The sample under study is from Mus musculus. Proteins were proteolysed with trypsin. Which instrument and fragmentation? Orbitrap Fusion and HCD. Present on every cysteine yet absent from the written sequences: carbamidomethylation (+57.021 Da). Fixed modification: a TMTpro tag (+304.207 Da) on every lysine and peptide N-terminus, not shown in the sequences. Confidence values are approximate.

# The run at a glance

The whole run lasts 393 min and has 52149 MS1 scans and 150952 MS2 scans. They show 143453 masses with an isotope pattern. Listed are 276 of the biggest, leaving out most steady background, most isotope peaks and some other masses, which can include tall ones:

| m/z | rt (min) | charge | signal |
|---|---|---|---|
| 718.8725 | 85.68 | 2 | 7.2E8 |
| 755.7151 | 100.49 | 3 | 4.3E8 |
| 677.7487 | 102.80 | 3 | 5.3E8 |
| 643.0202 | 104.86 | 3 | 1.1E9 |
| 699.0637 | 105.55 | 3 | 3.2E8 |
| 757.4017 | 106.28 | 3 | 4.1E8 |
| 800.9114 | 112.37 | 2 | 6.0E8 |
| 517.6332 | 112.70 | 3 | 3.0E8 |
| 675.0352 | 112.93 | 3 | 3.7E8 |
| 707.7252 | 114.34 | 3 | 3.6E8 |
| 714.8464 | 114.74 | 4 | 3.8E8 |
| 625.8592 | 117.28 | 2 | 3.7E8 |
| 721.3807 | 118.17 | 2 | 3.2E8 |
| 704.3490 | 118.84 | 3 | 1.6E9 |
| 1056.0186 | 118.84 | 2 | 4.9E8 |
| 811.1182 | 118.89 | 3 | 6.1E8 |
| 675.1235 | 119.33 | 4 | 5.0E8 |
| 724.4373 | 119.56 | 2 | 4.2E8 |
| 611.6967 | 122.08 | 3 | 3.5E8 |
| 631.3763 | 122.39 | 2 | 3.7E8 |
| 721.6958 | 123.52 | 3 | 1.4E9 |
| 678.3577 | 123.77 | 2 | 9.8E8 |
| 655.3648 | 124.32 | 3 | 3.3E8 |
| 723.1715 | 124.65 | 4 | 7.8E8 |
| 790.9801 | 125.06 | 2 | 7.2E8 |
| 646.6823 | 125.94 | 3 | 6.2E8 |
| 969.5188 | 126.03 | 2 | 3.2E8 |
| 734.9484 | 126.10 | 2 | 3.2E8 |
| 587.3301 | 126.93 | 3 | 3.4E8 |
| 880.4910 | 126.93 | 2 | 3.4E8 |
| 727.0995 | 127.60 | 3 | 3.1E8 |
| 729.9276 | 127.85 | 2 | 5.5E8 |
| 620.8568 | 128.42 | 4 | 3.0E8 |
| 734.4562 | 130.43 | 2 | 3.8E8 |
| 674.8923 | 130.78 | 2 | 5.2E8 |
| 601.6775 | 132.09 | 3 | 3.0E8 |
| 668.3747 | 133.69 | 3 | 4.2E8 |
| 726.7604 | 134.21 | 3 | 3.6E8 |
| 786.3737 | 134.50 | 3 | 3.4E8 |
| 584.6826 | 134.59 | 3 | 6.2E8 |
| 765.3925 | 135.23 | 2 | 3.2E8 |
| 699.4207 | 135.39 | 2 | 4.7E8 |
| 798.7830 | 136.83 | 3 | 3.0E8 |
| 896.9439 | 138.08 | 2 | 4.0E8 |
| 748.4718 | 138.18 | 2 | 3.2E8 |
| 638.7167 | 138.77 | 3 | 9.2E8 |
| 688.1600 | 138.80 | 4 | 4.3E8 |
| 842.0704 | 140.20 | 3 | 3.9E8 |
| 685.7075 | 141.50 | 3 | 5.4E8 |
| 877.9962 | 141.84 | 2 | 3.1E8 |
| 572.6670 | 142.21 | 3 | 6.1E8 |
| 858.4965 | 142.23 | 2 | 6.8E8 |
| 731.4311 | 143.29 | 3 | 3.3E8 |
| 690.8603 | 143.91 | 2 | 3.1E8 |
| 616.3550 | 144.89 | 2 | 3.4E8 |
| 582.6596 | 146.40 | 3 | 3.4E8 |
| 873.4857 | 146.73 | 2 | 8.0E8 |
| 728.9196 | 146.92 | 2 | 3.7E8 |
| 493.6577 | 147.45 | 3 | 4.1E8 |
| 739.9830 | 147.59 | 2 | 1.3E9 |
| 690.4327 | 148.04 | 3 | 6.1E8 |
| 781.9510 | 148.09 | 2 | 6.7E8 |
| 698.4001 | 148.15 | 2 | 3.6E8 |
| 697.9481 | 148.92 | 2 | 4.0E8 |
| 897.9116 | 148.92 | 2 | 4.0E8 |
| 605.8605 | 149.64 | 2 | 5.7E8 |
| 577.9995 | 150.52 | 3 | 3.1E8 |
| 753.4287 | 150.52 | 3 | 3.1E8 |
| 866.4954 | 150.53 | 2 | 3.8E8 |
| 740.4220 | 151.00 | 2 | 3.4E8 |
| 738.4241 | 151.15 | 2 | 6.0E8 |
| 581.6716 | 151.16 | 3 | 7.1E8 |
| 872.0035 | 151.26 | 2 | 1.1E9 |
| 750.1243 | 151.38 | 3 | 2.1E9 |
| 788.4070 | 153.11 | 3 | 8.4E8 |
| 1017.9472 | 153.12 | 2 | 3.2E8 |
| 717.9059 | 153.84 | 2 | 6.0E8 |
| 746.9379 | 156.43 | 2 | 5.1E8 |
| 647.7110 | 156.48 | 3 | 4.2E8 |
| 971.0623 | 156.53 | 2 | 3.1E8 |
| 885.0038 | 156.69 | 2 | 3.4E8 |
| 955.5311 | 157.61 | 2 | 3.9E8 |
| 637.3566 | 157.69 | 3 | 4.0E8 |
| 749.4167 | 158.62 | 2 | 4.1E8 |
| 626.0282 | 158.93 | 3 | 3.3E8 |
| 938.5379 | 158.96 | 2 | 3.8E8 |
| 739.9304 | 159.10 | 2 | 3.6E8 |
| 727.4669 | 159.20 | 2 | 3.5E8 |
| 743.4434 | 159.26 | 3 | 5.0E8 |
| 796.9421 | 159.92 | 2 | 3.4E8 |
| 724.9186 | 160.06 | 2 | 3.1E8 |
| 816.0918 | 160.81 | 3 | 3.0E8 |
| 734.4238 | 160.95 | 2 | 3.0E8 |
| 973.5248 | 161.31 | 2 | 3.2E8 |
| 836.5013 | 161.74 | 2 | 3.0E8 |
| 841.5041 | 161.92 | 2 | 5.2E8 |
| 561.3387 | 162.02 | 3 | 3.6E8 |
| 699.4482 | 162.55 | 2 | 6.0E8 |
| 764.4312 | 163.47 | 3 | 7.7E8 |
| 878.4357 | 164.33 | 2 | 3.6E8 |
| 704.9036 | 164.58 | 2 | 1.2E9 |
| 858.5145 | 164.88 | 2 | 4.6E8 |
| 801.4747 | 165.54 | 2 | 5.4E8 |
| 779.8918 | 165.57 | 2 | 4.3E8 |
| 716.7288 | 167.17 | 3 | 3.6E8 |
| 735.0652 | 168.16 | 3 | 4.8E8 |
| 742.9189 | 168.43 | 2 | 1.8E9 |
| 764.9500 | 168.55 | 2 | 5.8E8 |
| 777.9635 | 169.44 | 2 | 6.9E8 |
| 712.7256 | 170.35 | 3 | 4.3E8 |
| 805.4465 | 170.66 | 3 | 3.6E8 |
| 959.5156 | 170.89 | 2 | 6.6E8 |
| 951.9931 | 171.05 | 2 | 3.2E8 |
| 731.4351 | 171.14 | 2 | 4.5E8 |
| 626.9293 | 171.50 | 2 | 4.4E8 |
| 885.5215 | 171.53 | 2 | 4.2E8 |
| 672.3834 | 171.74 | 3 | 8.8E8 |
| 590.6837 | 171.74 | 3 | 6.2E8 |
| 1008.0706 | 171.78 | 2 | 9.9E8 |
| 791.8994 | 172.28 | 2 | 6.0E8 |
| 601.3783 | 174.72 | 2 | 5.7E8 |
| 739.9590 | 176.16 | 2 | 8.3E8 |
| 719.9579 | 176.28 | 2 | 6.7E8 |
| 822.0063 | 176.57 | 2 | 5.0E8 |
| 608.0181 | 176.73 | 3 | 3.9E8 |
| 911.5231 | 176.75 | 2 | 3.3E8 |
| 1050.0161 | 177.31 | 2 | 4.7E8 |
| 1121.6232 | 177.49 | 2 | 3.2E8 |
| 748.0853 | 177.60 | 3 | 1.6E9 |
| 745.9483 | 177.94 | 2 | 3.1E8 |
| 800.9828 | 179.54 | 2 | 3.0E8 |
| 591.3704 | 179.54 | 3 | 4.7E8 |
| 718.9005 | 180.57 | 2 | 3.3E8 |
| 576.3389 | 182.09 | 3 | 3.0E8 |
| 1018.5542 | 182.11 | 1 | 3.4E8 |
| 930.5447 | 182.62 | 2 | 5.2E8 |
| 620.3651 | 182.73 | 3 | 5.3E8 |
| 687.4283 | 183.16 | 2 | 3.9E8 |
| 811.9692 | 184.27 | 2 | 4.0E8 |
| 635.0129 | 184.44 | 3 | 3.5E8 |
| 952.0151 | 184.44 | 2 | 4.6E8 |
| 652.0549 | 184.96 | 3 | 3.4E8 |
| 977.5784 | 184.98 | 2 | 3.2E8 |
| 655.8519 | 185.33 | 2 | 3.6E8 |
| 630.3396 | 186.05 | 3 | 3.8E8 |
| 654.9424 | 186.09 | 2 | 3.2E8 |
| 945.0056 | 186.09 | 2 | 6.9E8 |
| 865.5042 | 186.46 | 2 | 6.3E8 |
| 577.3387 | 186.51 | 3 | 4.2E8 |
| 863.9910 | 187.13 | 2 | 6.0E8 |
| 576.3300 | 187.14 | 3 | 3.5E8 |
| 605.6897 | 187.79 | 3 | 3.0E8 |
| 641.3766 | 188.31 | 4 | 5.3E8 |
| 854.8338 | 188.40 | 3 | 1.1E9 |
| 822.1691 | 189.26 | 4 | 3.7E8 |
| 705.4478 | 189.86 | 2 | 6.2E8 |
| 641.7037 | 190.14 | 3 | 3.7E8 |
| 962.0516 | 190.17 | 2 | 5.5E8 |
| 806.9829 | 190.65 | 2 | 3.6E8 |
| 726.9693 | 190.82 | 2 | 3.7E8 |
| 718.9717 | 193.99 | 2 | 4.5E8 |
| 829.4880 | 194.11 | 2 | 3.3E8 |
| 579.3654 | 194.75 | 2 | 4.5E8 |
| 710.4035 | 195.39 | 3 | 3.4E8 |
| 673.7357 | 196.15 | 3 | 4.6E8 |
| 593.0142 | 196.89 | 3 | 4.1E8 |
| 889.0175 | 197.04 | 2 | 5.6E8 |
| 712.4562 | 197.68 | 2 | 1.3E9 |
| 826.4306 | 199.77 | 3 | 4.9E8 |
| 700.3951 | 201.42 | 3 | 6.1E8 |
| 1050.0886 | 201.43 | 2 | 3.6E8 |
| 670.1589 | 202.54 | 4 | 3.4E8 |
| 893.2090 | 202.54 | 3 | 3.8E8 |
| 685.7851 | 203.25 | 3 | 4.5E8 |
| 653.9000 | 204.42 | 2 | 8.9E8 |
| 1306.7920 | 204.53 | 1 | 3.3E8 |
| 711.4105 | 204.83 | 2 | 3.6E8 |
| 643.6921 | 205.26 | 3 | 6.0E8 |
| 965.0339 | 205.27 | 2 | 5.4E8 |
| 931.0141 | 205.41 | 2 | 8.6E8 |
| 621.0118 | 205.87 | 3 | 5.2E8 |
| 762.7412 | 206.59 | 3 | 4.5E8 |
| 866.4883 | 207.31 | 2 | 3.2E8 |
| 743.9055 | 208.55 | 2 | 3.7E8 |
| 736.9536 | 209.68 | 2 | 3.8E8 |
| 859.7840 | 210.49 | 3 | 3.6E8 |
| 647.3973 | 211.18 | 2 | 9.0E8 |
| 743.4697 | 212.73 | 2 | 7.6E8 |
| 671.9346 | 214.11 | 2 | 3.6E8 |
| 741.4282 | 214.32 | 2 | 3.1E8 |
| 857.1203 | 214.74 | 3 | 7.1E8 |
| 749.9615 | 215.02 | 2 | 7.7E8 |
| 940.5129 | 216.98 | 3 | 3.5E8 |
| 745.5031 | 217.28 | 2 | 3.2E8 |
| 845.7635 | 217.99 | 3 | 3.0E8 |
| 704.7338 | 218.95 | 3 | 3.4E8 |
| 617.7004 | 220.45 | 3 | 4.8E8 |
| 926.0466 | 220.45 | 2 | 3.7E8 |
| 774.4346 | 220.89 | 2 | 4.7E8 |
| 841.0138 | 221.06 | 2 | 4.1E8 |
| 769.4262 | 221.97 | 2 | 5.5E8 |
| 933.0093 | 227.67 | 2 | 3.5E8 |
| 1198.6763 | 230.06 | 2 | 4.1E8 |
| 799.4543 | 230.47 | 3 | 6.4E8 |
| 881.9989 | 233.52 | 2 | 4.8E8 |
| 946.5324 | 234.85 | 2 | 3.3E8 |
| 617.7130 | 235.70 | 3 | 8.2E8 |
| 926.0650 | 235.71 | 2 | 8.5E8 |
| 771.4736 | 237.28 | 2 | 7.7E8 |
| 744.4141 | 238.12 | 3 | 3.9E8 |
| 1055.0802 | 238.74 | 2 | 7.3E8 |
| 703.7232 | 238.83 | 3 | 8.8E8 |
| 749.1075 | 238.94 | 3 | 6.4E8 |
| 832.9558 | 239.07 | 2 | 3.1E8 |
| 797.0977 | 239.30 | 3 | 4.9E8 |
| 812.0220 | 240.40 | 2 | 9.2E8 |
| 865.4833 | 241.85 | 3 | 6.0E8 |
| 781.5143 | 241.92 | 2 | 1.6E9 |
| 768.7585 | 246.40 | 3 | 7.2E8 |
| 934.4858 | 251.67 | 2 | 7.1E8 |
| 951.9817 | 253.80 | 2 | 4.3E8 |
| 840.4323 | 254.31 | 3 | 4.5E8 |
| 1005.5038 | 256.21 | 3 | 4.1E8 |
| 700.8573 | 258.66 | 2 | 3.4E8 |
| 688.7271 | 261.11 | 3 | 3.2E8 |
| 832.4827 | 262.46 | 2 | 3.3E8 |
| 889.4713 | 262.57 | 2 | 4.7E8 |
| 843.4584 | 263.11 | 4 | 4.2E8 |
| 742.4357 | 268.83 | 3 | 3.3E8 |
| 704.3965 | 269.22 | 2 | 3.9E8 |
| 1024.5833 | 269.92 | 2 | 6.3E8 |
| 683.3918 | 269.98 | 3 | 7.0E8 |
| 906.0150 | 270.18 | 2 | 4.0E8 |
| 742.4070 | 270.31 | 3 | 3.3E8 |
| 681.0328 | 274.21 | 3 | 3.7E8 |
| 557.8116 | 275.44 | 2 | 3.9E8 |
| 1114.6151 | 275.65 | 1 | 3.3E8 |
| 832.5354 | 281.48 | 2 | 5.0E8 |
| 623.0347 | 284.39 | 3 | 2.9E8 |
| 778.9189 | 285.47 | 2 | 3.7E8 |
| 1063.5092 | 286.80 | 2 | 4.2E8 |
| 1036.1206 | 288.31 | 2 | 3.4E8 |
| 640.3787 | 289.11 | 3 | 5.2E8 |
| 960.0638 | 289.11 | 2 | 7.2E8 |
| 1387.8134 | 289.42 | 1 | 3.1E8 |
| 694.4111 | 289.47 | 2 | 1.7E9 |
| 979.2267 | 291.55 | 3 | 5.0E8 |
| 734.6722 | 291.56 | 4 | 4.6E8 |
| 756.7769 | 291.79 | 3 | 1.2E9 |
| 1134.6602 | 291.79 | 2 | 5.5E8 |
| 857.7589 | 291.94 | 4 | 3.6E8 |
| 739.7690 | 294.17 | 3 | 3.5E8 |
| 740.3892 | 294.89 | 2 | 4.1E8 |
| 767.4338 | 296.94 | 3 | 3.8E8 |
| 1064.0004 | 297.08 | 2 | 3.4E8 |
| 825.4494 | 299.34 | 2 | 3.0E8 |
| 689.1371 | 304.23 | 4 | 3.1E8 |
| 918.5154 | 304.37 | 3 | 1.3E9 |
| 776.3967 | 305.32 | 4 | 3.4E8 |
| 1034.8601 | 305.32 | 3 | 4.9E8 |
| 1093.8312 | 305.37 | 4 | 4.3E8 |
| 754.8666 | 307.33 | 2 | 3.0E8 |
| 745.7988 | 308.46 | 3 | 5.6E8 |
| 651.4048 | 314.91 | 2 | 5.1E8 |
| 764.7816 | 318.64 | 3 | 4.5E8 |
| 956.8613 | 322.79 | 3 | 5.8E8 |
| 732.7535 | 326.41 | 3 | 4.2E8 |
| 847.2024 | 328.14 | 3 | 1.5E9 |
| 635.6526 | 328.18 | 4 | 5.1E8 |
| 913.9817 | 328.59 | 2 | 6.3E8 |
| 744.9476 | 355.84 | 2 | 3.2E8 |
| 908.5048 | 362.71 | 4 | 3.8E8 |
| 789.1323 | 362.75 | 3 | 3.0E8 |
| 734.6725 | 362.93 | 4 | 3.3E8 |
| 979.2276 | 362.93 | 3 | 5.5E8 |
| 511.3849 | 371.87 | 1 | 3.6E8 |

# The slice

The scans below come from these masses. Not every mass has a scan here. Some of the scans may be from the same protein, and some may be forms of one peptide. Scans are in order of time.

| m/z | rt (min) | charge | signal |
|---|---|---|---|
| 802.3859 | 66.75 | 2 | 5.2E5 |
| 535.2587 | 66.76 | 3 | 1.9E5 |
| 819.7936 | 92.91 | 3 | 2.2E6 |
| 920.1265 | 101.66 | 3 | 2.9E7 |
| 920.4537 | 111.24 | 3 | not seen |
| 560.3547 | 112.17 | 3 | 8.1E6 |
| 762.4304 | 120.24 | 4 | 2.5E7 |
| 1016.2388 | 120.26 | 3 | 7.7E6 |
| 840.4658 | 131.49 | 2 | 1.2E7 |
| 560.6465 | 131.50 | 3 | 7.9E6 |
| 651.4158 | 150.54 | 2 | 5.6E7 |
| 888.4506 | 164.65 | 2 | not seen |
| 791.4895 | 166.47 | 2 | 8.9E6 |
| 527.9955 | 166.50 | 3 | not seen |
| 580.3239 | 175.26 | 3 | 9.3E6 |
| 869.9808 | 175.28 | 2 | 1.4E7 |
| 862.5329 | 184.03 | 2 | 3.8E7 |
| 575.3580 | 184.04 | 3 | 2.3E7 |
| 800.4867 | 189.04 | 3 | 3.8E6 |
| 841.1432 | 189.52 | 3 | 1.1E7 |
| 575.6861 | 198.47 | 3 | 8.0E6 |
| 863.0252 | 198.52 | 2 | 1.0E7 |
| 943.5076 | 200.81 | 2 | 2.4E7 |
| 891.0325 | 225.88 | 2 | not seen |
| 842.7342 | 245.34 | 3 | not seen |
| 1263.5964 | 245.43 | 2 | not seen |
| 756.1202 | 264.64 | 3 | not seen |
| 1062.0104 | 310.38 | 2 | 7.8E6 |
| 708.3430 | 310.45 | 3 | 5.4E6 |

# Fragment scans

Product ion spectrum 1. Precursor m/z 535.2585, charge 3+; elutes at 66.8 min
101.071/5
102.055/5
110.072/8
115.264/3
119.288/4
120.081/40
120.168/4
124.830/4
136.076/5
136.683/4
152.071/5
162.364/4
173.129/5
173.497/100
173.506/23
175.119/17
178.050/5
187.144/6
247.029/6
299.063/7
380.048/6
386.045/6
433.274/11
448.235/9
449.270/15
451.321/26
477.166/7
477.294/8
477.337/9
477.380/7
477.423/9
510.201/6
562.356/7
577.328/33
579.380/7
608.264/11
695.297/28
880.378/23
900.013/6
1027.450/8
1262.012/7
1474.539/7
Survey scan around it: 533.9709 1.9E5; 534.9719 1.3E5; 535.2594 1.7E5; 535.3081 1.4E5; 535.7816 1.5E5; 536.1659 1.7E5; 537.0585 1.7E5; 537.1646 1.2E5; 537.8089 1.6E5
Ranking:
  GSQFGQSCCLR (99%)
From: Bifunctional glutamate/proline--tRNA ligase (Eprs1, Q8CGC7)
Assigned peaks:
mz,ion
175.119,y(1)
448.235,y(3)
608.264,y(4)
695.297,y(5)
880.378,y(7)
1027.450,y(8)
449.270,b(2)
577.328,b(3)
101.071,imm Q
120.081,imm F

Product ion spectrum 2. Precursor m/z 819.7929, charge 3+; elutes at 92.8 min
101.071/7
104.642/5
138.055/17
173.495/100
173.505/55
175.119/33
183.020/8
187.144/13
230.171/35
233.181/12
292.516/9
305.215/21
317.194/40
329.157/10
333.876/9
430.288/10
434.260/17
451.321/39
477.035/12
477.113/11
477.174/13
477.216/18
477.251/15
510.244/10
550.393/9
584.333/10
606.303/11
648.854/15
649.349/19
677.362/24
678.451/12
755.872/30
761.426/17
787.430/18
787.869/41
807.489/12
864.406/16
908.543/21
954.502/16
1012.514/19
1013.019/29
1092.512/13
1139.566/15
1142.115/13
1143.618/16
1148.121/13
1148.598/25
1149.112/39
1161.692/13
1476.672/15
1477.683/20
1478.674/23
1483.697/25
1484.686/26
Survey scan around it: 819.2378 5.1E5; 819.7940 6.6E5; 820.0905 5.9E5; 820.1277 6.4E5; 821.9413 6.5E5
Ranking:
  GDEKEEGPVTEQVK (99%)
From: Ataxin-2-like protein (Atxn2l, Q7TQH0)
Assigned peaks:
mz,ion
451.321,y(1)
550.393,y(2)
678.451,y(3)
807.489,y(4)
908.543,y(5)
1161.692,y(8)
606.303,b(3)
584.333,b(5)(2+)
648.854,b(6)(2+)
677.362,b(7)(2+)
954.502,b(12)(2+)
101.071,imm Q
305.215,tag ion

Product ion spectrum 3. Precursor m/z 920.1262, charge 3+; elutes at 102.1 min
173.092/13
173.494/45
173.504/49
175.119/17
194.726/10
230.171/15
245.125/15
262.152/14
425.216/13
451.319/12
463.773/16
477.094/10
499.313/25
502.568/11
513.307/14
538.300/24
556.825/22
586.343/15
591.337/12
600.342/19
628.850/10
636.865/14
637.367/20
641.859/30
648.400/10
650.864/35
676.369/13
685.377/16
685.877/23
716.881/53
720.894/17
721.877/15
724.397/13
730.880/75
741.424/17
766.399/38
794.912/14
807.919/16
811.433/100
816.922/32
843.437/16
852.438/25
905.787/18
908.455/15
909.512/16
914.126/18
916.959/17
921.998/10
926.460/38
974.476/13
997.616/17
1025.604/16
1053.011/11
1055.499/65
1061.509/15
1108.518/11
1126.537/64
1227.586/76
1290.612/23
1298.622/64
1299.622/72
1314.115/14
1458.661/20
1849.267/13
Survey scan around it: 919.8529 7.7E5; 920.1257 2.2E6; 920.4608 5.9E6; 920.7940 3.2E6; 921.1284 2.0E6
Ranking:
  ERPAPAVSSTCATAEDSSVLYSR (99%)
From: Bifunctional glutamate/proline--tRNA ligase (Eprs1, Q8CGC7)
Assigned peaks:
mz,ion
175.119,y(1)
262.152,y(2)
425.216,y(3)
538.300,y(4)
637.367,y(5)
724.397,y(6)
811.433,y(7)
926.460,y(8)
1055.499,y(9)
1126.537,y(10)
1227.586,y(11)
1298.622,y(12)
1458.661,y(13)
463.773,b(6)(2+)
1025.604,b(7)
513.307,b(7)(2+)
556.825,b(8)(2+)
600.342,b(9)(2+)
650.864,b(10)(2+)
730.880,b(11)(2+)
766.399,b(12)(2+)
816.922,b(13)(2+)
852.438,b(14)(2+)
916.959,b(15)(2+)
974.476,b(16)(2+)
1061.509,b(18)(2+)
245.125,y(2)-17
908.455,y(8)-18
1108.518,y(10)-18
741.424,b(4)-17
909.512,b(6)-17
591.337,b(9)-18(2+)
641.859,b(10)-18(2+)
721.877,b(11)-18(2+)
807.919,b(13)-18(2+)
843.437,b(14)-18(2+)
997.616,a(7)
914.126,precursor-18(3+)
173.092,internal AT
1299.622,y(12) isotope

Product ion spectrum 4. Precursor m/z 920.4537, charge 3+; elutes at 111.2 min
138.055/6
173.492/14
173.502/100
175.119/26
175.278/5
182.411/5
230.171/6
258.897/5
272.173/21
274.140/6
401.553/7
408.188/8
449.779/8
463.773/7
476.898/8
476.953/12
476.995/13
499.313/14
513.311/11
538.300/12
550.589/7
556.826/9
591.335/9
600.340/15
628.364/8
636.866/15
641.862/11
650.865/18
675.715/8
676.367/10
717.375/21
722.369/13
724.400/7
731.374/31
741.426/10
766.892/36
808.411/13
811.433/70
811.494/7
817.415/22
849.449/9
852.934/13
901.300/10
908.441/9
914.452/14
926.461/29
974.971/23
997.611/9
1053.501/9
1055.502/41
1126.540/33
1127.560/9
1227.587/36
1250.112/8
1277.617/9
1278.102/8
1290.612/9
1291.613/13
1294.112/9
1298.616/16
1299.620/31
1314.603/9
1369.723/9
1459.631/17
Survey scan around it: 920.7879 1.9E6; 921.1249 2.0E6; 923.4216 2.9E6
Ranking: unidentified

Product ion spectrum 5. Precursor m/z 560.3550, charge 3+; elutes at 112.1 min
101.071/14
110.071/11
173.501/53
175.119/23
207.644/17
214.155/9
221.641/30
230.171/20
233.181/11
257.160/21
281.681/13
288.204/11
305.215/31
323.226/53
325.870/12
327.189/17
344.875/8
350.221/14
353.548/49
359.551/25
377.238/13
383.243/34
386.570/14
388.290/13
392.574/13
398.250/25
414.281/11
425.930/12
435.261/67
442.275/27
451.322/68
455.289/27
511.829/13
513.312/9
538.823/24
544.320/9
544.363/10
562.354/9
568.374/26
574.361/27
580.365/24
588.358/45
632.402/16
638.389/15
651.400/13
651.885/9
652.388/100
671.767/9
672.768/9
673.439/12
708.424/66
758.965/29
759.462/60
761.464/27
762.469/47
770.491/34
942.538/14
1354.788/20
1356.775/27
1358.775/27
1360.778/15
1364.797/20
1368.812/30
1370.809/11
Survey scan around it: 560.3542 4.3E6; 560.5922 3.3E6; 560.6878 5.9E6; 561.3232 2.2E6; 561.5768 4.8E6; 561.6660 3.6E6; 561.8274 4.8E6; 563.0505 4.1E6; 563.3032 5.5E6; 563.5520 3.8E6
Ranking:
  KGDIIQLQR (90%)
From: Bifunctional glutamate/proline--tRNA ligase (Eprs1, Q8CGC7)
Assigned peaks:
mz,ion
175.119,y(1)
544.320,y(4)
770.491,y(6)
942.538,y(8)
455.289,b(3)(2+)
511.829,b(4)(2+)
568.374,b(5)(2+)
632.402,b(6)(2+)
398.250,y(3)-18
377.238,y(6)-17(2+)
101.071,imm Q
305.215,tag ion

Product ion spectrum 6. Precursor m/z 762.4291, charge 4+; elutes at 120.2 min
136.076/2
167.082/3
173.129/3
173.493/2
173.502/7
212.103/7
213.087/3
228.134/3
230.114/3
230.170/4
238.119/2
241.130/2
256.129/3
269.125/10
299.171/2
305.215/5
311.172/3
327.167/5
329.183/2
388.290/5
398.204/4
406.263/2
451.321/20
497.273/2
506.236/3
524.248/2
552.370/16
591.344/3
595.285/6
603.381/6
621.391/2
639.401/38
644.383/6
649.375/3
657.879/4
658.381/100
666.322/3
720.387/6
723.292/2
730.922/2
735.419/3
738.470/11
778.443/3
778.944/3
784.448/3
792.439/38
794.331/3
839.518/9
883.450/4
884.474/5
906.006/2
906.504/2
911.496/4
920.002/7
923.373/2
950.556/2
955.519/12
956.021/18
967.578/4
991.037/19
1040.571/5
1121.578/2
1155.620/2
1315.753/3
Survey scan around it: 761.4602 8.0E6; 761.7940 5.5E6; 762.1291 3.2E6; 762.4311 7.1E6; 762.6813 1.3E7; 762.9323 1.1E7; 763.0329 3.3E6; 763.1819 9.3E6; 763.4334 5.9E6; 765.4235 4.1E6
Ranking:
  TGQEYKPGNPSAAAVQTVSTK (99%)
From: Bifunctional glutamate/proline--tRNA ligase (Eprs1, Q8CGC7)
Assigned peaks:
mz,ion
451.321,y(1)
552.370,y(2)
639.401,y(3)
738.470,y(4)
839.518,y(5)
967.578,y(6)
406.263,b(1)
591.344,b(3)
720.387,b(4)
883.450,b(5)
1315.753,b(6)
658.381,b(6)(2+)
735.419,b(8)(2+)
792.439,b(9)(2+)
884.474,b(11)(2+)
920.002,b(12)(2+)
955.519,b(13)(2+)
991.037,b(14)(2+)
1040.571,b(15)(2+)
621.391,y(3)-18
950.556,y(6)-17
649.375,b(6)-18(2+)
911.496,b(12)-17(2+)
212.103,internal NP
228.134,internal VQ
230.114,internal QT
238.119,internal PSA-18
256.129,internal PSA
269.125,internal PGN
299.171,internal AVQ
311.172,internal VQT-18
327.167,internal PSAA
329.183,internal VQT
398.204,internal PSAAA
497.273,internal PSAAAV
524.248,internal PGNPSA
136.076,imm Y
305.215,tag ion
956.021,b(13)(2+) isotope

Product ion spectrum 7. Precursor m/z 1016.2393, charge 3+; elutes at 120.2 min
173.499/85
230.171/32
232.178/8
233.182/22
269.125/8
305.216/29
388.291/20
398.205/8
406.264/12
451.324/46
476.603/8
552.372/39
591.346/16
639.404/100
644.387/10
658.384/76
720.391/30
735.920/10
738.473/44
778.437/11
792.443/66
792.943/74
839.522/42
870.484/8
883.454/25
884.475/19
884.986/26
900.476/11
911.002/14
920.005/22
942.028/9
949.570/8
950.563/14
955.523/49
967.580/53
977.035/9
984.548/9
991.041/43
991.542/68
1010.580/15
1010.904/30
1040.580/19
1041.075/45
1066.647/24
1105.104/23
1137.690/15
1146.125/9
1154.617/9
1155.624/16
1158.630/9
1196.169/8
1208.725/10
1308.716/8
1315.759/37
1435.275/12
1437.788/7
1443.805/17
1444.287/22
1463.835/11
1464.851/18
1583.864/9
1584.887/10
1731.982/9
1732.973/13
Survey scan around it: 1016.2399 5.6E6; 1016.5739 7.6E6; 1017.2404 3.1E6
Same neutral mass as scan 6, at another charge and at about the same time. The peaks in common include that scan's b(14)(2+), b(15)(2+), y(1), y(2), y(3), y(4), y(5) and y(6).
Ranking:
  TGQEYKPGNPSAAAVQTVSTK (99%)
From: Bifunctional glutamate/proline--tRNA ligase (Eprs1, Q8CGC7)
Assigned peaks:
mz,ion
451.324,y(1)
552.372,y(2)
639.404,y(3)
738.473,y(4)
839.522,y(5)
967.580,y(6)
1066.647,y(7)
1137.690,y(8)
1208.725,y(9)
1731.982,y(15)
406.264,b(1)
591.346,b(3)
720.391,b(4)
883.454,b(5)
1315.759,b(6)
658.384,b(6)(2+)
792.443,b(9)(2+)
920.005,b(12)(2+)
955.523,b(13)(2+)
991.041,b(14)(2+)
1040.580,b(15)(2+)
949.570,y(6)-18
950.563,y(6)-17
911.002,b(12)-18(2+)
1146.125,b(17)-18(2+)
269.125,internal PGN
398.205,internal PSAAA
305.216,tag ion
792.943,b(9)(2+) isotope
991.542,b(14)(2+) isotope
1041.075,b(15)(2+) isotope
1732.973,y(15) isotope

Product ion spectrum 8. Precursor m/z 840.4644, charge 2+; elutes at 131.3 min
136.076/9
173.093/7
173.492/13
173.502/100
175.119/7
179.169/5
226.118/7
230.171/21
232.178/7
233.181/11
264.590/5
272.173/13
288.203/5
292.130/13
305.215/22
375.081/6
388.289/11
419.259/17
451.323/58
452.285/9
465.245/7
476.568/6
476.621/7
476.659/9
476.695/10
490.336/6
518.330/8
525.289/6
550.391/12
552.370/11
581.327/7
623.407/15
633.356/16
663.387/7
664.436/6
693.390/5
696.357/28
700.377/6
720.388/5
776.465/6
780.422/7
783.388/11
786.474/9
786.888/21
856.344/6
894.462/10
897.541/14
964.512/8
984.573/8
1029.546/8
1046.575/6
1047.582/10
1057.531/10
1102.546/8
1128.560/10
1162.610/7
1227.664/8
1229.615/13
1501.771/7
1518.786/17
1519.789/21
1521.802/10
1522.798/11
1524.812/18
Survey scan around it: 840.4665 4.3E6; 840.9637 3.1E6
Ranking:
  NVDFNYATK (99%)
From: Ataxin-2-like protein (Atxn2l, Q7TQH0)
Assigned peaks:
mz,ion
451.323,y(1)
552.370,y(2)
623.407,y(3)
786.474,y(4)
1047.582,y(6)
1162.610,y(7)
419.259,b(1)
518.330,b(2)
633.356,b(3)
780.422,b(4)
894.462,b(5)
1057.531,b(6)
1128.560,b(7)
1229.615,b(8)
490.336,a(2)
136.076,imm Y
305.215,tag ion

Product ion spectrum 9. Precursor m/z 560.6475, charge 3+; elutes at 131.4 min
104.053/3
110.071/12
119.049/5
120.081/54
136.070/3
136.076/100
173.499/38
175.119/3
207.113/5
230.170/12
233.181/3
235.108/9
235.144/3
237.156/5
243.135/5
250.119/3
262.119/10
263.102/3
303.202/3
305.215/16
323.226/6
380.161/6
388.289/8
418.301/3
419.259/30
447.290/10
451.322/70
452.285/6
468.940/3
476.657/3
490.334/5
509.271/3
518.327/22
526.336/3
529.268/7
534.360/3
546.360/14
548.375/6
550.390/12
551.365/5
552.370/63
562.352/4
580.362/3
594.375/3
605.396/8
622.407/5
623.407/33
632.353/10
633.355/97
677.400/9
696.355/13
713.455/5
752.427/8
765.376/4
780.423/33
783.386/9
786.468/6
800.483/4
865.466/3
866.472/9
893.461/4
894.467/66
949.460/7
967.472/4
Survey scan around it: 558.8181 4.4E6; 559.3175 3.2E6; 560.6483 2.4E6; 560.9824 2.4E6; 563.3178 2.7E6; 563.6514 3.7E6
Same neutral mass as scan 8, at another charge and at about the same time. Recurring here: that scan's b(2), b(3), b(4), b(5), y(1), y(2), y(3) and y(4).
Ranking:
  NVDFNYATK (99%)
From: Ataxin-2-like protein (Atxn2l, Q7TQH0)
Assigned peaks:
mz,ion
451.322,y(1)
552.370,y(2)
623.407,y(3)
786.468,y(4)
419.259,b(1)
518.327,b(2)
633.355,b(3)
780.423,b(4)
894.467,b(5)
534.360,y(2)-18
605.396,y(3)-18
303.202,y(3)-18(2+)
490.334,a(2)
752.427,a(4)
866.472,a(5)
207.113,internal YA-28
235.108,internal YA
262.119,internal FN
263.102,internal DF
120.081,imm F
136.076,imm Y
305.215,tag ion

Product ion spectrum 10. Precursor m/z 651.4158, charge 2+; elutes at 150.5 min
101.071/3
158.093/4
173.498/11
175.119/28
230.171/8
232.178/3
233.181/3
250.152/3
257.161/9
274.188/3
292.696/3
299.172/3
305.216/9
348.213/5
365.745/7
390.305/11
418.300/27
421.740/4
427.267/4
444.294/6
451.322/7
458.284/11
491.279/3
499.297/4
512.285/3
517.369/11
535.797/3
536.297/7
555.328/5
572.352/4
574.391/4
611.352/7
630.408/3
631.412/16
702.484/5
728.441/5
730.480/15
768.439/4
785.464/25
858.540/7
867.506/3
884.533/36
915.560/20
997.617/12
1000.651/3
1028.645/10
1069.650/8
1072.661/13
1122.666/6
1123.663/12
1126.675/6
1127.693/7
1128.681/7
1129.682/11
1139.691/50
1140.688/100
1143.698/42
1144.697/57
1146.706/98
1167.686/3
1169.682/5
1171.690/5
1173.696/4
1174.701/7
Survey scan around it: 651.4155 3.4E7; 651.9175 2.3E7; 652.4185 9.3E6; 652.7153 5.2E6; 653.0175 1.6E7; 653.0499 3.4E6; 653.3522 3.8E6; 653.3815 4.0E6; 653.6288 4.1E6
Ranking:
  IVGGVAVLNR (50%)
  IGVGVAVLNR (25%)
The order of two neighbouring residues is in doubt.
Assigned peaks, taking the likeliest candidate:
mz,ion
175.119,y(1)
572.352,y(5)
728.441,y(7)
785.464,y(8)
884.533,y(9)
418.300,b(1)
517.369,b(2)
574.391,b(3)
631.412,b(4)
730.480,b(5)
158.093,y(1)-17
555.328,y(5)-17
768.439,y(8)-17
867.506,y(9)-17
390.305,a(1)
702.484,a(5)
305.216,tag ion

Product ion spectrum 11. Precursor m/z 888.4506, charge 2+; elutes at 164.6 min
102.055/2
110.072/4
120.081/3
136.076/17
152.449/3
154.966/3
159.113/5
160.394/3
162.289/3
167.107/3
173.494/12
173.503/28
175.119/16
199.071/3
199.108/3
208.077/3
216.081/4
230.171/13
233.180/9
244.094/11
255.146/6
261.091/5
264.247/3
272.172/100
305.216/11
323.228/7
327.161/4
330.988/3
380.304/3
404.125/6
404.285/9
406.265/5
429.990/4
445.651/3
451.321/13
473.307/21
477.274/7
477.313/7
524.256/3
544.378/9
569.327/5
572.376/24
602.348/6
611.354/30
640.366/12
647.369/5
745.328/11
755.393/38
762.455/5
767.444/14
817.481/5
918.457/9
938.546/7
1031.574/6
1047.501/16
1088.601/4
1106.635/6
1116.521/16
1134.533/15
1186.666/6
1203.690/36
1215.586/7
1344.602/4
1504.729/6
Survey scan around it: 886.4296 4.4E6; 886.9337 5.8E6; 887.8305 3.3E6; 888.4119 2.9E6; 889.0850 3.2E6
Ranking:
  VNEGLVDGWDDPR (99%)
From: Bifunctional glutamate/proline--tRNA ligase (Eprs1, Q8CGC7)
Assigned peaks:
mz,ion
175.119,y(1)
272.172,y(2)
745.328,y(6)
404.285,b(1)
647.369,b(3)
817.481,b(5)
1031.574,b(7)
1088.601,b(8)
1504.729,b(11)
255.146,y(2)-17
102.055,imm E
305.216,tag ion

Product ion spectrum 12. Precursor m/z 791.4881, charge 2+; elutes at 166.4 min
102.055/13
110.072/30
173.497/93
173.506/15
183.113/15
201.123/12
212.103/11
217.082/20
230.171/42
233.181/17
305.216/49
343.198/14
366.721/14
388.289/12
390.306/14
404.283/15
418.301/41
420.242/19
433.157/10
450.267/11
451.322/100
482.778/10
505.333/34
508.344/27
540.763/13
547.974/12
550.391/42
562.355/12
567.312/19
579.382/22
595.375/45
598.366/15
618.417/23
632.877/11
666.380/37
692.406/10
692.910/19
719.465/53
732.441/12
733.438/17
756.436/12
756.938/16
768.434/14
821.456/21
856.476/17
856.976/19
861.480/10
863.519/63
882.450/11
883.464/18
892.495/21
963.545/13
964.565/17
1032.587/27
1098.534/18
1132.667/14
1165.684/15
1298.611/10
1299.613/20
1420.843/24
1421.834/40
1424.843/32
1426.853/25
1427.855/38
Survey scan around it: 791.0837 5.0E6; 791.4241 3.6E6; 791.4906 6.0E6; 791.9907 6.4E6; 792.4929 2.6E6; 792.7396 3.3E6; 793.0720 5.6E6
Ranking:
  LSLTPTDVK (99%)
From: Ataxin-2-like protein (Atxn2l, Q7TQH0)
Assigned peaks:
mz,ion
451.322,y(1)
550.391,y(2)
863.519,y(5)
964.565,y(6)
418.301,b(1)
505.333,b(2)
618.417,b(3)
719.465,b(4)
1032.587,b(7)
390.306,a(1)
305.216,tag ion
Likely interfering peptide: DFVTDTDAEVLEHSGK, charge 3, m/z 791.08; its peaks: y(2) 508.344, b(2) 567.312, y(3) 595.375, b(3) 666.380, y(5) 861.480, b(5) 882.450, b(7) 1098.534, b(9) 1298.611

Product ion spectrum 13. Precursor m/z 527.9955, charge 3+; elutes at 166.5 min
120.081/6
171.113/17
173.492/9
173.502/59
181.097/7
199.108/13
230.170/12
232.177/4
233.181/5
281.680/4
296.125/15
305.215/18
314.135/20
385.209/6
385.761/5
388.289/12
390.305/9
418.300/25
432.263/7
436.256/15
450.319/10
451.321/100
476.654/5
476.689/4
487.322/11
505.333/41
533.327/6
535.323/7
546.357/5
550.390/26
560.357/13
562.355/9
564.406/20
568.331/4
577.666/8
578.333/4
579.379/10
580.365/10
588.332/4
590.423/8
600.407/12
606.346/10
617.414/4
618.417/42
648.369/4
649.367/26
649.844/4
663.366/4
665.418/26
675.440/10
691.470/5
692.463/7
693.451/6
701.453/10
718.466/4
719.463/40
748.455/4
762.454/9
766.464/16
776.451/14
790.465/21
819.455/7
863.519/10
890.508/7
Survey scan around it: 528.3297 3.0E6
The same neutral mass as scan 12, at another charge and at about the same time. The peaks in common include that scan's b(1), b(2), b(3), b(4), y(1), y(2) and y(5).
Ranking:
  LSLTPTDVK (99%)
From: Ataxin-2-like protein (Atxn2l, Q7TQH0)
Assigned peaks:
mz,ion
451.321,y(1)
550.390,y(2)
665.418,y(3)
766.464,y(4)
863.519,y(5)
432.263,y(5)(2+)
418.300,b(1)
505.333,b(2)
618.417,b(3)
719.463,b(4)
748.455,y(4)-18
487.322,b(2)-18
600.407,b(3)-18
701.453,b(4)-18
390.305,a(1)
590.423,a(3)
691.470,a(4)
171.113,internal TP-28
181.097,internal TP-18
199.108,internal TP
296.125,internal PTD-18
314.135,internal PTD
305.215,tag ion

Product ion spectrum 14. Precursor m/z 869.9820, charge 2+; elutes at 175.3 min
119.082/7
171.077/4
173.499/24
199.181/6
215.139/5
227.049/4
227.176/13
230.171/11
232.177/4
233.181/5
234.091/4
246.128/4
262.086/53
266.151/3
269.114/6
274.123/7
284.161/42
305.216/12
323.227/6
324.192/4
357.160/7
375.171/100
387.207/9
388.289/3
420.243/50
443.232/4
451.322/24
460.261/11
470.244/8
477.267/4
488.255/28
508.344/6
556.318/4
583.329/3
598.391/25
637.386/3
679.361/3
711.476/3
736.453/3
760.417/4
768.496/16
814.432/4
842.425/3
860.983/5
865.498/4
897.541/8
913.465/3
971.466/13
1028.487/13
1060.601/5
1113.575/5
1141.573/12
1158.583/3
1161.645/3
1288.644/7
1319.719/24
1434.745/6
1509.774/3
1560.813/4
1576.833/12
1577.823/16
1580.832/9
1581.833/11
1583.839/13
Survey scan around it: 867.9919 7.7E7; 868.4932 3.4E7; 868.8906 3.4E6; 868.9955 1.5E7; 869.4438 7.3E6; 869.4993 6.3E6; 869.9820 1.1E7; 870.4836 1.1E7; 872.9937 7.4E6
Ranking:
  N[+0.9840]GTTYEGIFK (99%)
From: Ataxin-2-like protein (Atxn2l, Q7TQH0)
Assigned peaks:
mz,ion
451.322,y(1)
598.391,y(2)
711.476,y(3)
768.496,y(4)
897.541,y(5)
1060.601,y(6)
1161.645,y(7)
1319.719,y(9)
420.243,b(1)
477.267,b(2)
679.361,b(4)
842.425,b(5)
971.466,b(6)
1028.487,b(7)
1141.573,b(8)
1288.644,b(9)
814.432,a(5)
1113.575,a(8)
860.983,precursor-18(2+)
305.216,tag ion

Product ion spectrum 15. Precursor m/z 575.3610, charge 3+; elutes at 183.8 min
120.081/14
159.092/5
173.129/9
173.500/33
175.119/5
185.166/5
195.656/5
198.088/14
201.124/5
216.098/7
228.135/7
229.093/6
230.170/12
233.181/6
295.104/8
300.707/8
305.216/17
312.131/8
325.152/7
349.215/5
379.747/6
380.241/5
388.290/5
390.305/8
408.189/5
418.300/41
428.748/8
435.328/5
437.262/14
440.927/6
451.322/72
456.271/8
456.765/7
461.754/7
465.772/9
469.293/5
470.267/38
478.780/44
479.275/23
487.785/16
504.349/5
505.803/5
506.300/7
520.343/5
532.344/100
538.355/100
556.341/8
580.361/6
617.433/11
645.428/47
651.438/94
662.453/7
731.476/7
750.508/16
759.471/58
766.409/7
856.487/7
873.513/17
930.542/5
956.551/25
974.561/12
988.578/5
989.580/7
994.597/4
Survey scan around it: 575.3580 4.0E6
Ranking:
  LNLNNTVLSK (90%)
From: Bifunctional glutamate/proline--tRNA ligase (Eprs1, Q8CGC7)
Assigned peaks:
mz,ion
451.322,y(1)
538.355,y(2)
651.438,y(3)
750.508,y(4)
418.300,b(1)
532.344,b(2)
645.428,b(3)
759.471,b(4)
873.513,b(5)
974.561,b(6)
520.343,y(2)-18
856.487,b(5)-17
956.551,b(6)-18
390.305,a(1)
504.349,a(2)
617.433,a(3)
731.476,a(4)
173.129,internal TV-28
198.088,internal NT-18
201.124,internal TV
216.098,internal NT
228.135,internal NL
229.093,internal NN
305.216,tag ion

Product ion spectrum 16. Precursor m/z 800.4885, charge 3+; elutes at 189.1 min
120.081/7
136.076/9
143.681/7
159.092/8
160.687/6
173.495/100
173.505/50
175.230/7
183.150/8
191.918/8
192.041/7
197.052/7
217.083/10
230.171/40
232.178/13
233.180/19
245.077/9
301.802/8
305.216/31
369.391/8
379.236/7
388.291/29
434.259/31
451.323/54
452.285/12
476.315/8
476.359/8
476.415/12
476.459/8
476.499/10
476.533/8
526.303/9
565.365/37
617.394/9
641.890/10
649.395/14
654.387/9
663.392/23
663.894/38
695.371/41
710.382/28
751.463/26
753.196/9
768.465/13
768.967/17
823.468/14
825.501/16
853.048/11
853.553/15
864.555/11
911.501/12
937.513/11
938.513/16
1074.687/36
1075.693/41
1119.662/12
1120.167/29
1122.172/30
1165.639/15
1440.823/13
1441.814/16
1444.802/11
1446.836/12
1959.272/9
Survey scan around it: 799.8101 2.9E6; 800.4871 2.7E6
Ranking:
  EFNPTKPLLSVNK (99%)
From: Ataxin-2-like protein (Atxn2l, Q7TQH0)
Assigned peaks:
mz,ion
451.323,y(1)
565.365,y(2)
751.463,y(4)
864.555,y(5)
1074.687,y(7)
853.048,y(10)(2+)
434.259,b(1)
695.371,b(3)
663.392,b(6)(2+)
768.465,b(8)(2+)
654.387,b(6)-18(2+)
120.081,imm F
305.216,tag ion
768.967,b(8)(2+) isotope
853.553,y(10)(2+) isotope
1075.693,y(7) isotope

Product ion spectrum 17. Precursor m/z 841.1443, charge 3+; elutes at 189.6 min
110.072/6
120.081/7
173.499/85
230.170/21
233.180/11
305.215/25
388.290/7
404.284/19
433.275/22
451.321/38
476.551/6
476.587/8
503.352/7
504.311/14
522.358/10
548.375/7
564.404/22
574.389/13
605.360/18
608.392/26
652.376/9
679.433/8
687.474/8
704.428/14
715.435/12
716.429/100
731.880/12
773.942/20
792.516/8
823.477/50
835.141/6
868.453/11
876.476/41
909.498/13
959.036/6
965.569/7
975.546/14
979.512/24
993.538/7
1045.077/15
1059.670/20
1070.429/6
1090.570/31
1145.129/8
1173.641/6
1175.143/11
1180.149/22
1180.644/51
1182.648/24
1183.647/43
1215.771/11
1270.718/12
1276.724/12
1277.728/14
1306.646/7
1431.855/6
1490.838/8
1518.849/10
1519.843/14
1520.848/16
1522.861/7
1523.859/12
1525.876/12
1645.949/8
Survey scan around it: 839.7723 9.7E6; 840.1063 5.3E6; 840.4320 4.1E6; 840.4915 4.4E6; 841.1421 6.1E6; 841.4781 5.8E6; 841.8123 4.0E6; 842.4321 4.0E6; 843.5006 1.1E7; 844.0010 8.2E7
Ranking:
  QATVGDVN[+0.9840]TDRPGLLDLK (99%)
From: Acyl-CoA-binding protein (Dbi, P31786)
Assigned peaks:
mz,ion
451.321,y(1)
564.404,y(2)
679.433,y(3)
792.516,y(4)
1059.670,y(7)
1215.771,y(8)
608.392,y(8)(2+)
1431.855,y(10)
716.429,y(10)(2+)
773.942,y(11)(2+)
1645.949,y(12)
823.477,y(12)(2+)
909.498,y(14)(2+)
959.036,y(15)(2+)
1045.077,y(17)(2+)
433.275,b(1)
504.311,b(2)
605.360,b(3)
704.428,b(4)
876.476,b(6)
975.546,b(7)
1090.570,b(8)
1306.646,b(10)
731.880,b(11)(2+)
979.512,b(16)(2+)
835.141,precursor-18(3+)
305.215,tag ion

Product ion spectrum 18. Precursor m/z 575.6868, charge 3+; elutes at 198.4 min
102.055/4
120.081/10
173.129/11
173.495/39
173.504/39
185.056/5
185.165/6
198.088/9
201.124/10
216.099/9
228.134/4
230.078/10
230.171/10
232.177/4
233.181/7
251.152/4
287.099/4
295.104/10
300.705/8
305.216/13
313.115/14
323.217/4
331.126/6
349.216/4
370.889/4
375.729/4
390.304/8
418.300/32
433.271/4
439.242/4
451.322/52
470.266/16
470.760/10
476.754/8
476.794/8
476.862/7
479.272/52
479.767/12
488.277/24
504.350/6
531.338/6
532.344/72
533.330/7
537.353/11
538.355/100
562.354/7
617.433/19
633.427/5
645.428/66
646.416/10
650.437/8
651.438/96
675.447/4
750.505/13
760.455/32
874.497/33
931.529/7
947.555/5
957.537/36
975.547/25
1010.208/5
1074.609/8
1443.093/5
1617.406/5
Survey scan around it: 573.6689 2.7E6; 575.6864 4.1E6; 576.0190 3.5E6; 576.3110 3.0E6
Relative to scan 15, this peptide measures about 0.98 Da heavier. Shared peaks include scan 15's b(1), b(2), b(3), y(1), y(2), y(3) and y(4). Moved by the same mass: scan 15's b(4) to 760.455, b(5) to 874.497, b(6) to 975.547.
Ranking:
  LNLN[+0.9840]NTVLSK (98%)
From: Bifunctional glutamate/proline--tRNA ligase (Eprs1, Q8CGC7)
Assigned peaks:
mz,ion
451.322,y(1)
538.355,y(2)
651.438,y(3)
750.505,y(4)
418.300,b(1)
532.344,b(2)
645.428,b(3)
760.455,b(4)
874.497,b(5)
975.547,b(6)
1074.609,b(7)
633.427,y(3)-18
957.537,b(6)-18
390.304,a(1)
504.350,a(2)
617.433,a(3)
947.555,a(6)
173.129,internal TV-28
198.088,internal NT-18
201.124,internal TV
216.099,internal NT
228.134,internal NL
230.078,internal N[+0.9840]N
313.115,internal N[+0.9840]NT-18
331.126,internal N[+0.9840]NT
305.216,tag ion

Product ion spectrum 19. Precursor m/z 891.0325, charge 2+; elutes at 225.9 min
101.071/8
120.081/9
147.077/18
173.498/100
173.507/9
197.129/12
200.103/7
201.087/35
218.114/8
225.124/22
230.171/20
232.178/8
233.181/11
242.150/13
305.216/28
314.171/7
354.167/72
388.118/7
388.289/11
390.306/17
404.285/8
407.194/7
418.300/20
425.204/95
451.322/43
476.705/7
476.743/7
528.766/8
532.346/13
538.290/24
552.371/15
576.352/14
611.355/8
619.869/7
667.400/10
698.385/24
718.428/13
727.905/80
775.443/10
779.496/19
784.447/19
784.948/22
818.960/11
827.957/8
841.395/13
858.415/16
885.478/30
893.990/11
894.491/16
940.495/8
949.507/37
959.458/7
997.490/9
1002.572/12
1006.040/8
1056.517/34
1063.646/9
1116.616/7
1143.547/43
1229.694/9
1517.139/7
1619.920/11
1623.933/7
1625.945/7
Ranking:
  INWGNINITK (99%)
From: Bifunctional glutamate/proline--tRNA ligase (Eprs1, Q8CGC7)
Assigned peaks:
mz,ion
451.322,y(1)
552.371,y(2)
779.496,y(4)
1063.646,y(7)
418.300,b(1)
532.346,b(2)
718.428,b(3)
775.443,b(4)
1002.572,b(6)
1116.616,b(7)
1229.694,b(8)
390.306,a(1)
305.216,tag ion

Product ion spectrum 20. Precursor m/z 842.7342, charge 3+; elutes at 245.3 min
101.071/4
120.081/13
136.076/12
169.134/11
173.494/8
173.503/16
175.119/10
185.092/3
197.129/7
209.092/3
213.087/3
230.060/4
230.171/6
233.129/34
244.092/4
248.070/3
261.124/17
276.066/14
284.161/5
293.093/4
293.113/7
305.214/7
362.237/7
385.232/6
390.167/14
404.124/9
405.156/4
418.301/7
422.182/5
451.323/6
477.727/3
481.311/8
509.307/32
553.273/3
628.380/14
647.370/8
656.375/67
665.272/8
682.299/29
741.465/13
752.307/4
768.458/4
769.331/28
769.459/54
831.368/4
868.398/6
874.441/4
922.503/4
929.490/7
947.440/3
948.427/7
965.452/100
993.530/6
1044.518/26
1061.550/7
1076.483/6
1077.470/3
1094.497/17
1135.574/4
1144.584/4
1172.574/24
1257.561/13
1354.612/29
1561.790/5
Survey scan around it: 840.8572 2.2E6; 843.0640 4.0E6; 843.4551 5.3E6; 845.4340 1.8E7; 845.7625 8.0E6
Ranking:
  GFFICDQPYEPVSPYSCR (99%)
From: Bifunctional glutamate/proline--tRNA ligase (Eprs1, Q8CGC7)
Assigned peaks:
mz,ion
175.119,y(1)
422.182,y(3)
682.299,y(5)
769.331,y(6)
868.398,y(7)
965.452,y(8)
1094.497,y(9)
1257.561,y(10)
1354.612,y(11)
362.237,b(1)
509.307,b(2)
656.375,b(3)
769.459,b(4)
929.490,b(5)
1044.518,b(6)
1172.574,b(7)
405.156,y(3)-17
665.272,y(5)-17
752.307,y(6)-17
947.440,y(8)-18
948.427,y(8)-17
1076.483,y(9)-18
1077.470,y(9)-17
481.311,a(2)
628.380,a(3)
741.465,a(4)
1144.584,a(7)
169.134,internal PV-28
185.092,internal SP
197.129,internal PV
230.060,internal SC-18
233.129,internal PY-28
244.092,internal DQ
248.070,internal SC
261.124,internal PY
276.066,internal CD
284.161,internal PVS
293.113,internal YE
390.167,internal PYE
404.124,internal CDQ
101.071,imm Q
120.081,imm F
136.076,imm Y
305.214,tag ion

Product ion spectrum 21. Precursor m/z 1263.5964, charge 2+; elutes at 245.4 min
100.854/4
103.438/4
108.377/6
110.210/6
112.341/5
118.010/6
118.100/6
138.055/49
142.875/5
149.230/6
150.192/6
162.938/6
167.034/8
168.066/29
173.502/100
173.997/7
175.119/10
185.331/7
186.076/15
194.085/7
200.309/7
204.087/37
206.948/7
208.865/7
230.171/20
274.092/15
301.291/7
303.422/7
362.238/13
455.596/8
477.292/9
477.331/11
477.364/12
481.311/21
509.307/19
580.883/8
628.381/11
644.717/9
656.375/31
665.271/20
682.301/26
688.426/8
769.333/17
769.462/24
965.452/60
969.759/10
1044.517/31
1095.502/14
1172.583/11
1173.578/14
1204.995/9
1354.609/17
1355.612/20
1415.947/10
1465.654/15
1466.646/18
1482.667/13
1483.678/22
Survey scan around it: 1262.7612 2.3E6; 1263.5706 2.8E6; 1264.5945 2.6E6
The same neutral mass as scan 20, in a different charge state and at about the same time. The peaks in common include that scan's b(4), b(6), b(7), y(1), y(5), y(6), y(8) and y(11).
Ranking:
  GFFICDQPYEPVSPYSCR (99%)
From: Bifunctional glutamate/proline--tRNA ligase (Eprs1, Q8CGC7)
Assigned peaks:
mz,ion
175.119,y(1)
682.301,y(5)
769.333,y(6)
965.452,y(8)
1354.609,y(11)
1482.667,y(12)
362.238,b(1)
509.307,b(2)
656.375,b(3)
769.462,b(4)
1044.517,b(6)
1172.583,b(7)
665.271,y(5)-17
1465.654,y(12)-17
481.311,a(2)
628.381,a(3)
1173.578,b(7) isotope
1355.612,y(11) isotope
1466.646,y(12)-17 isotope
1483.678,y(12) isotope

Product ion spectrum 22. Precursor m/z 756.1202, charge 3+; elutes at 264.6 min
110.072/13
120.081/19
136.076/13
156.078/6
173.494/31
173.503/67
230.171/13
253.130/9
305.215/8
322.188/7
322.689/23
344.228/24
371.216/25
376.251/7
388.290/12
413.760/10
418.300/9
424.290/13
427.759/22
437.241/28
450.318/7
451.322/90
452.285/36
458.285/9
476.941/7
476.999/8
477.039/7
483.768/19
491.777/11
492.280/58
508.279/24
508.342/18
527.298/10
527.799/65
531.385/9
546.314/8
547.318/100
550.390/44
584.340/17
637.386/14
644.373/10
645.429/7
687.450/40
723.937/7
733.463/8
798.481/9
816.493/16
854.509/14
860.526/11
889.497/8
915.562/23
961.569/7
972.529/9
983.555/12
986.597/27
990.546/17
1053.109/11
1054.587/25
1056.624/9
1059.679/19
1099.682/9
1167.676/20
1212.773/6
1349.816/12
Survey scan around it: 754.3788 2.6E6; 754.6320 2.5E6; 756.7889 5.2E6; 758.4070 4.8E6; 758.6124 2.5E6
Ranking:
  AGNPPLEALLAVEHVK (99%)
From: Bifunctional glutamate/proline--tRNA ligase (Eprs1, Q8CGC7)
Assigned peaks:
mz,ion
451.322,y(1)
550.390,y(2)
687.450,y(3)
344.228,y(3)(2+)
816.493,y(4)
915.562,y(5)
458.285,y(5)(2+)
986.597,y(6)
1099.682,y(7)
1212.773,y(8)
860.526,y(13)(2+)
376.251,b(1)
547.318,b(3)
644.373,b(4)
854.509,b(6)
983.555,b(7)
1054.587,b(8)
1167.676,b(9)
798.481,y(4)-18
437.241,internal PPLE
508.279,internal PPLEA
110.072,imm H
305.215,tag ion

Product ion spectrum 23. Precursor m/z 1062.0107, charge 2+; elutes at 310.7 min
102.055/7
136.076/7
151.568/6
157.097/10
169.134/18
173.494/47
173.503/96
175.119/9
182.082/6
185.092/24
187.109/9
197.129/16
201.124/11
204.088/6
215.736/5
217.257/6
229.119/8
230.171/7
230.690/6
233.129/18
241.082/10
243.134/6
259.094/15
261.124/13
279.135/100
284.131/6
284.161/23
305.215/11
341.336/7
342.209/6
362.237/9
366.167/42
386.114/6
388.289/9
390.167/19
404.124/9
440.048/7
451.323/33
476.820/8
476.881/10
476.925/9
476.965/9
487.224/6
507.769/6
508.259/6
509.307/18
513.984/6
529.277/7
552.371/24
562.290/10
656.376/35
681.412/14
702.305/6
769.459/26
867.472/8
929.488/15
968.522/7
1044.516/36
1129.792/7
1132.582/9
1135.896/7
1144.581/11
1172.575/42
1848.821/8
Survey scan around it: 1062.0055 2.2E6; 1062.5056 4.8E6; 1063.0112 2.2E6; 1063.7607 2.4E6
Compared with scan 21, the neutral mass is about 403.17 Da lighter. Recurring here: scan 21's b(1), b(2), b(3), b(4), b(6) and b(7). Moved by the same mass: that scan's y(5) to 279.135 (y(2) here), y(6) to 366.167 (y(3) here), y(8) to 562.290 (y(5) here).
Ranking:
  GFFICDQPYEPVSPY (99%)
From: Bifunctional glutamate/proline--tRNA ligase (Eprs1, Q8CGC7)
Assigned peaks:
mz,ion
182.082,y(1)
279.135,y(2)
366.167,y(3)
562.290,y(5)
362.237,b(1)
509.307,b(2)
656.376,b(3)
769.459,b(4)
929.488,b(5)
1044.516,b(6)
1172.575,b(7)
261.124,y(2)-18
1144.581,a(7)
284.161,internal PVS
390.167,internal PYE
404.124,internal CDQ
487.224,internal PYEP
102.055,imm E
136.076,imm Y
305.215,tag ion

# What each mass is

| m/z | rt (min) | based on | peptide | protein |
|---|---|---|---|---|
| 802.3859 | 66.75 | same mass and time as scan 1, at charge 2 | GSQFGQSCCLR | Eprs1 |
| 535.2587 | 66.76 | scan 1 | GSQFGQSCCLR | Eprs1 |
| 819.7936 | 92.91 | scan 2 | GDEKEEGPVTEQVK | Atxn2l |
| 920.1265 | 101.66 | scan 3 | ERPAPAVSSTCATAEDSSVLYSR | Eprs1 |
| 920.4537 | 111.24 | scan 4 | unassigned | - |
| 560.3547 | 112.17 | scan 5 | KGDIIQLQR | Eprs1 |
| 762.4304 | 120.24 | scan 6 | TGQEYKPGNPSAAAVQTVSTK | Eprs1 |
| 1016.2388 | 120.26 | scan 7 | TGQEYKPGNPSAAAVQTVSTK | Eprs1 |
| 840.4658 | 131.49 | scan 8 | NVDFNYATK | Atxn2l |
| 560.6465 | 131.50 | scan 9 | NVDFNYATK | Atxn2l |
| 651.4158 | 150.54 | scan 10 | IVGGVAVLNR (only a guess) | - |
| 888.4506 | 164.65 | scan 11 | VNEGLVDGWDDPR | Eprs1 |
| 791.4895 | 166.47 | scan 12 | LSLTPTDVK | Atxn2l |
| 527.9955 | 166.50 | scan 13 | LSLTPTDVK | Atxn2l |
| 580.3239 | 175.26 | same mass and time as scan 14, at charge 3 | N[+0.9840]GTTYEGIFK | Atxn2l |
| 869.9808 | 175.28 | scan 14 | N[+0.9840]GTTYEGIFK | Atxn2l |
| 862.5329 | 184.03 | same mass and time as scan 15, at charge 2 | LNLNNTVLSK | Eprs1 |
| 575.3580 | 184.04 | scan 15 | LNLNNTVLSK | Eprs1 |
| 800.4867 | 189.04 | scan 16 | EFNPTKPLLSVNK | Atxn2l |
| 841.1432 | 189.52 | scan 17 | QATVGDVN[+0.9840]TDRPGLLDLK | Dbi |
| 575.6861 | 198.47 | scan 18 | LNLN[+0.9840]NTVLSK | Eprs1 |
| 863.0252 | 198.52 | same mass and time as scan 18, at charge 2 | LNLN[+0.9840]NTVLSK | Eprs1 |
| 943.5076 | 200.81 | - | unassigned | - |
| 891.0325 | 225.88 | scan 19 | INWGNINITK | Eprs1 |
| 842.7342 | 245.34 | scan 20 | GFFICDQPYEPVSPYSCR | Eprs1 |
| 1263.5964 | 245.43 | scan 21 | GFFICDQPYEPVSPYSCR | Eprs1 |
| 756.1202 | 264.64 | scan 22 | AGNPPLEALLAVEHVK | Eprs1 |
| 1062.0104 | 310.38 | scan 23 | GFFICDQPYEPVSPY | Eprs1 |
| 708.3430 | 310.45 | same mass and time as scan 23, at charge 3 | GFFICDQPYEPVSPY | Eprs1 |

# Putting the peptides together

- Scans 1, 3, 5, 6, 7, 11, 15, 18, 19, 20, 21, 22 and 23: 10 peptides of Bifunctional glutamate/proline--tRNA ligase (Eprs1, Q8CGC7). These scans cover residues 10-25, 329-339, 426-435, 442-454, 569-578, 666-674, 676-693, 734-756 and 795-815 of its 1512 residues.
- Scans 2, 8, 9, 12, 13, 14 and 16: 5 peptides of Ataxin-2-like protein (Atxn2l, Q7TQH0). These scans cover residues 139-148, 195-203, 502-510, 645-658 and 668-680 of its 1049 residues.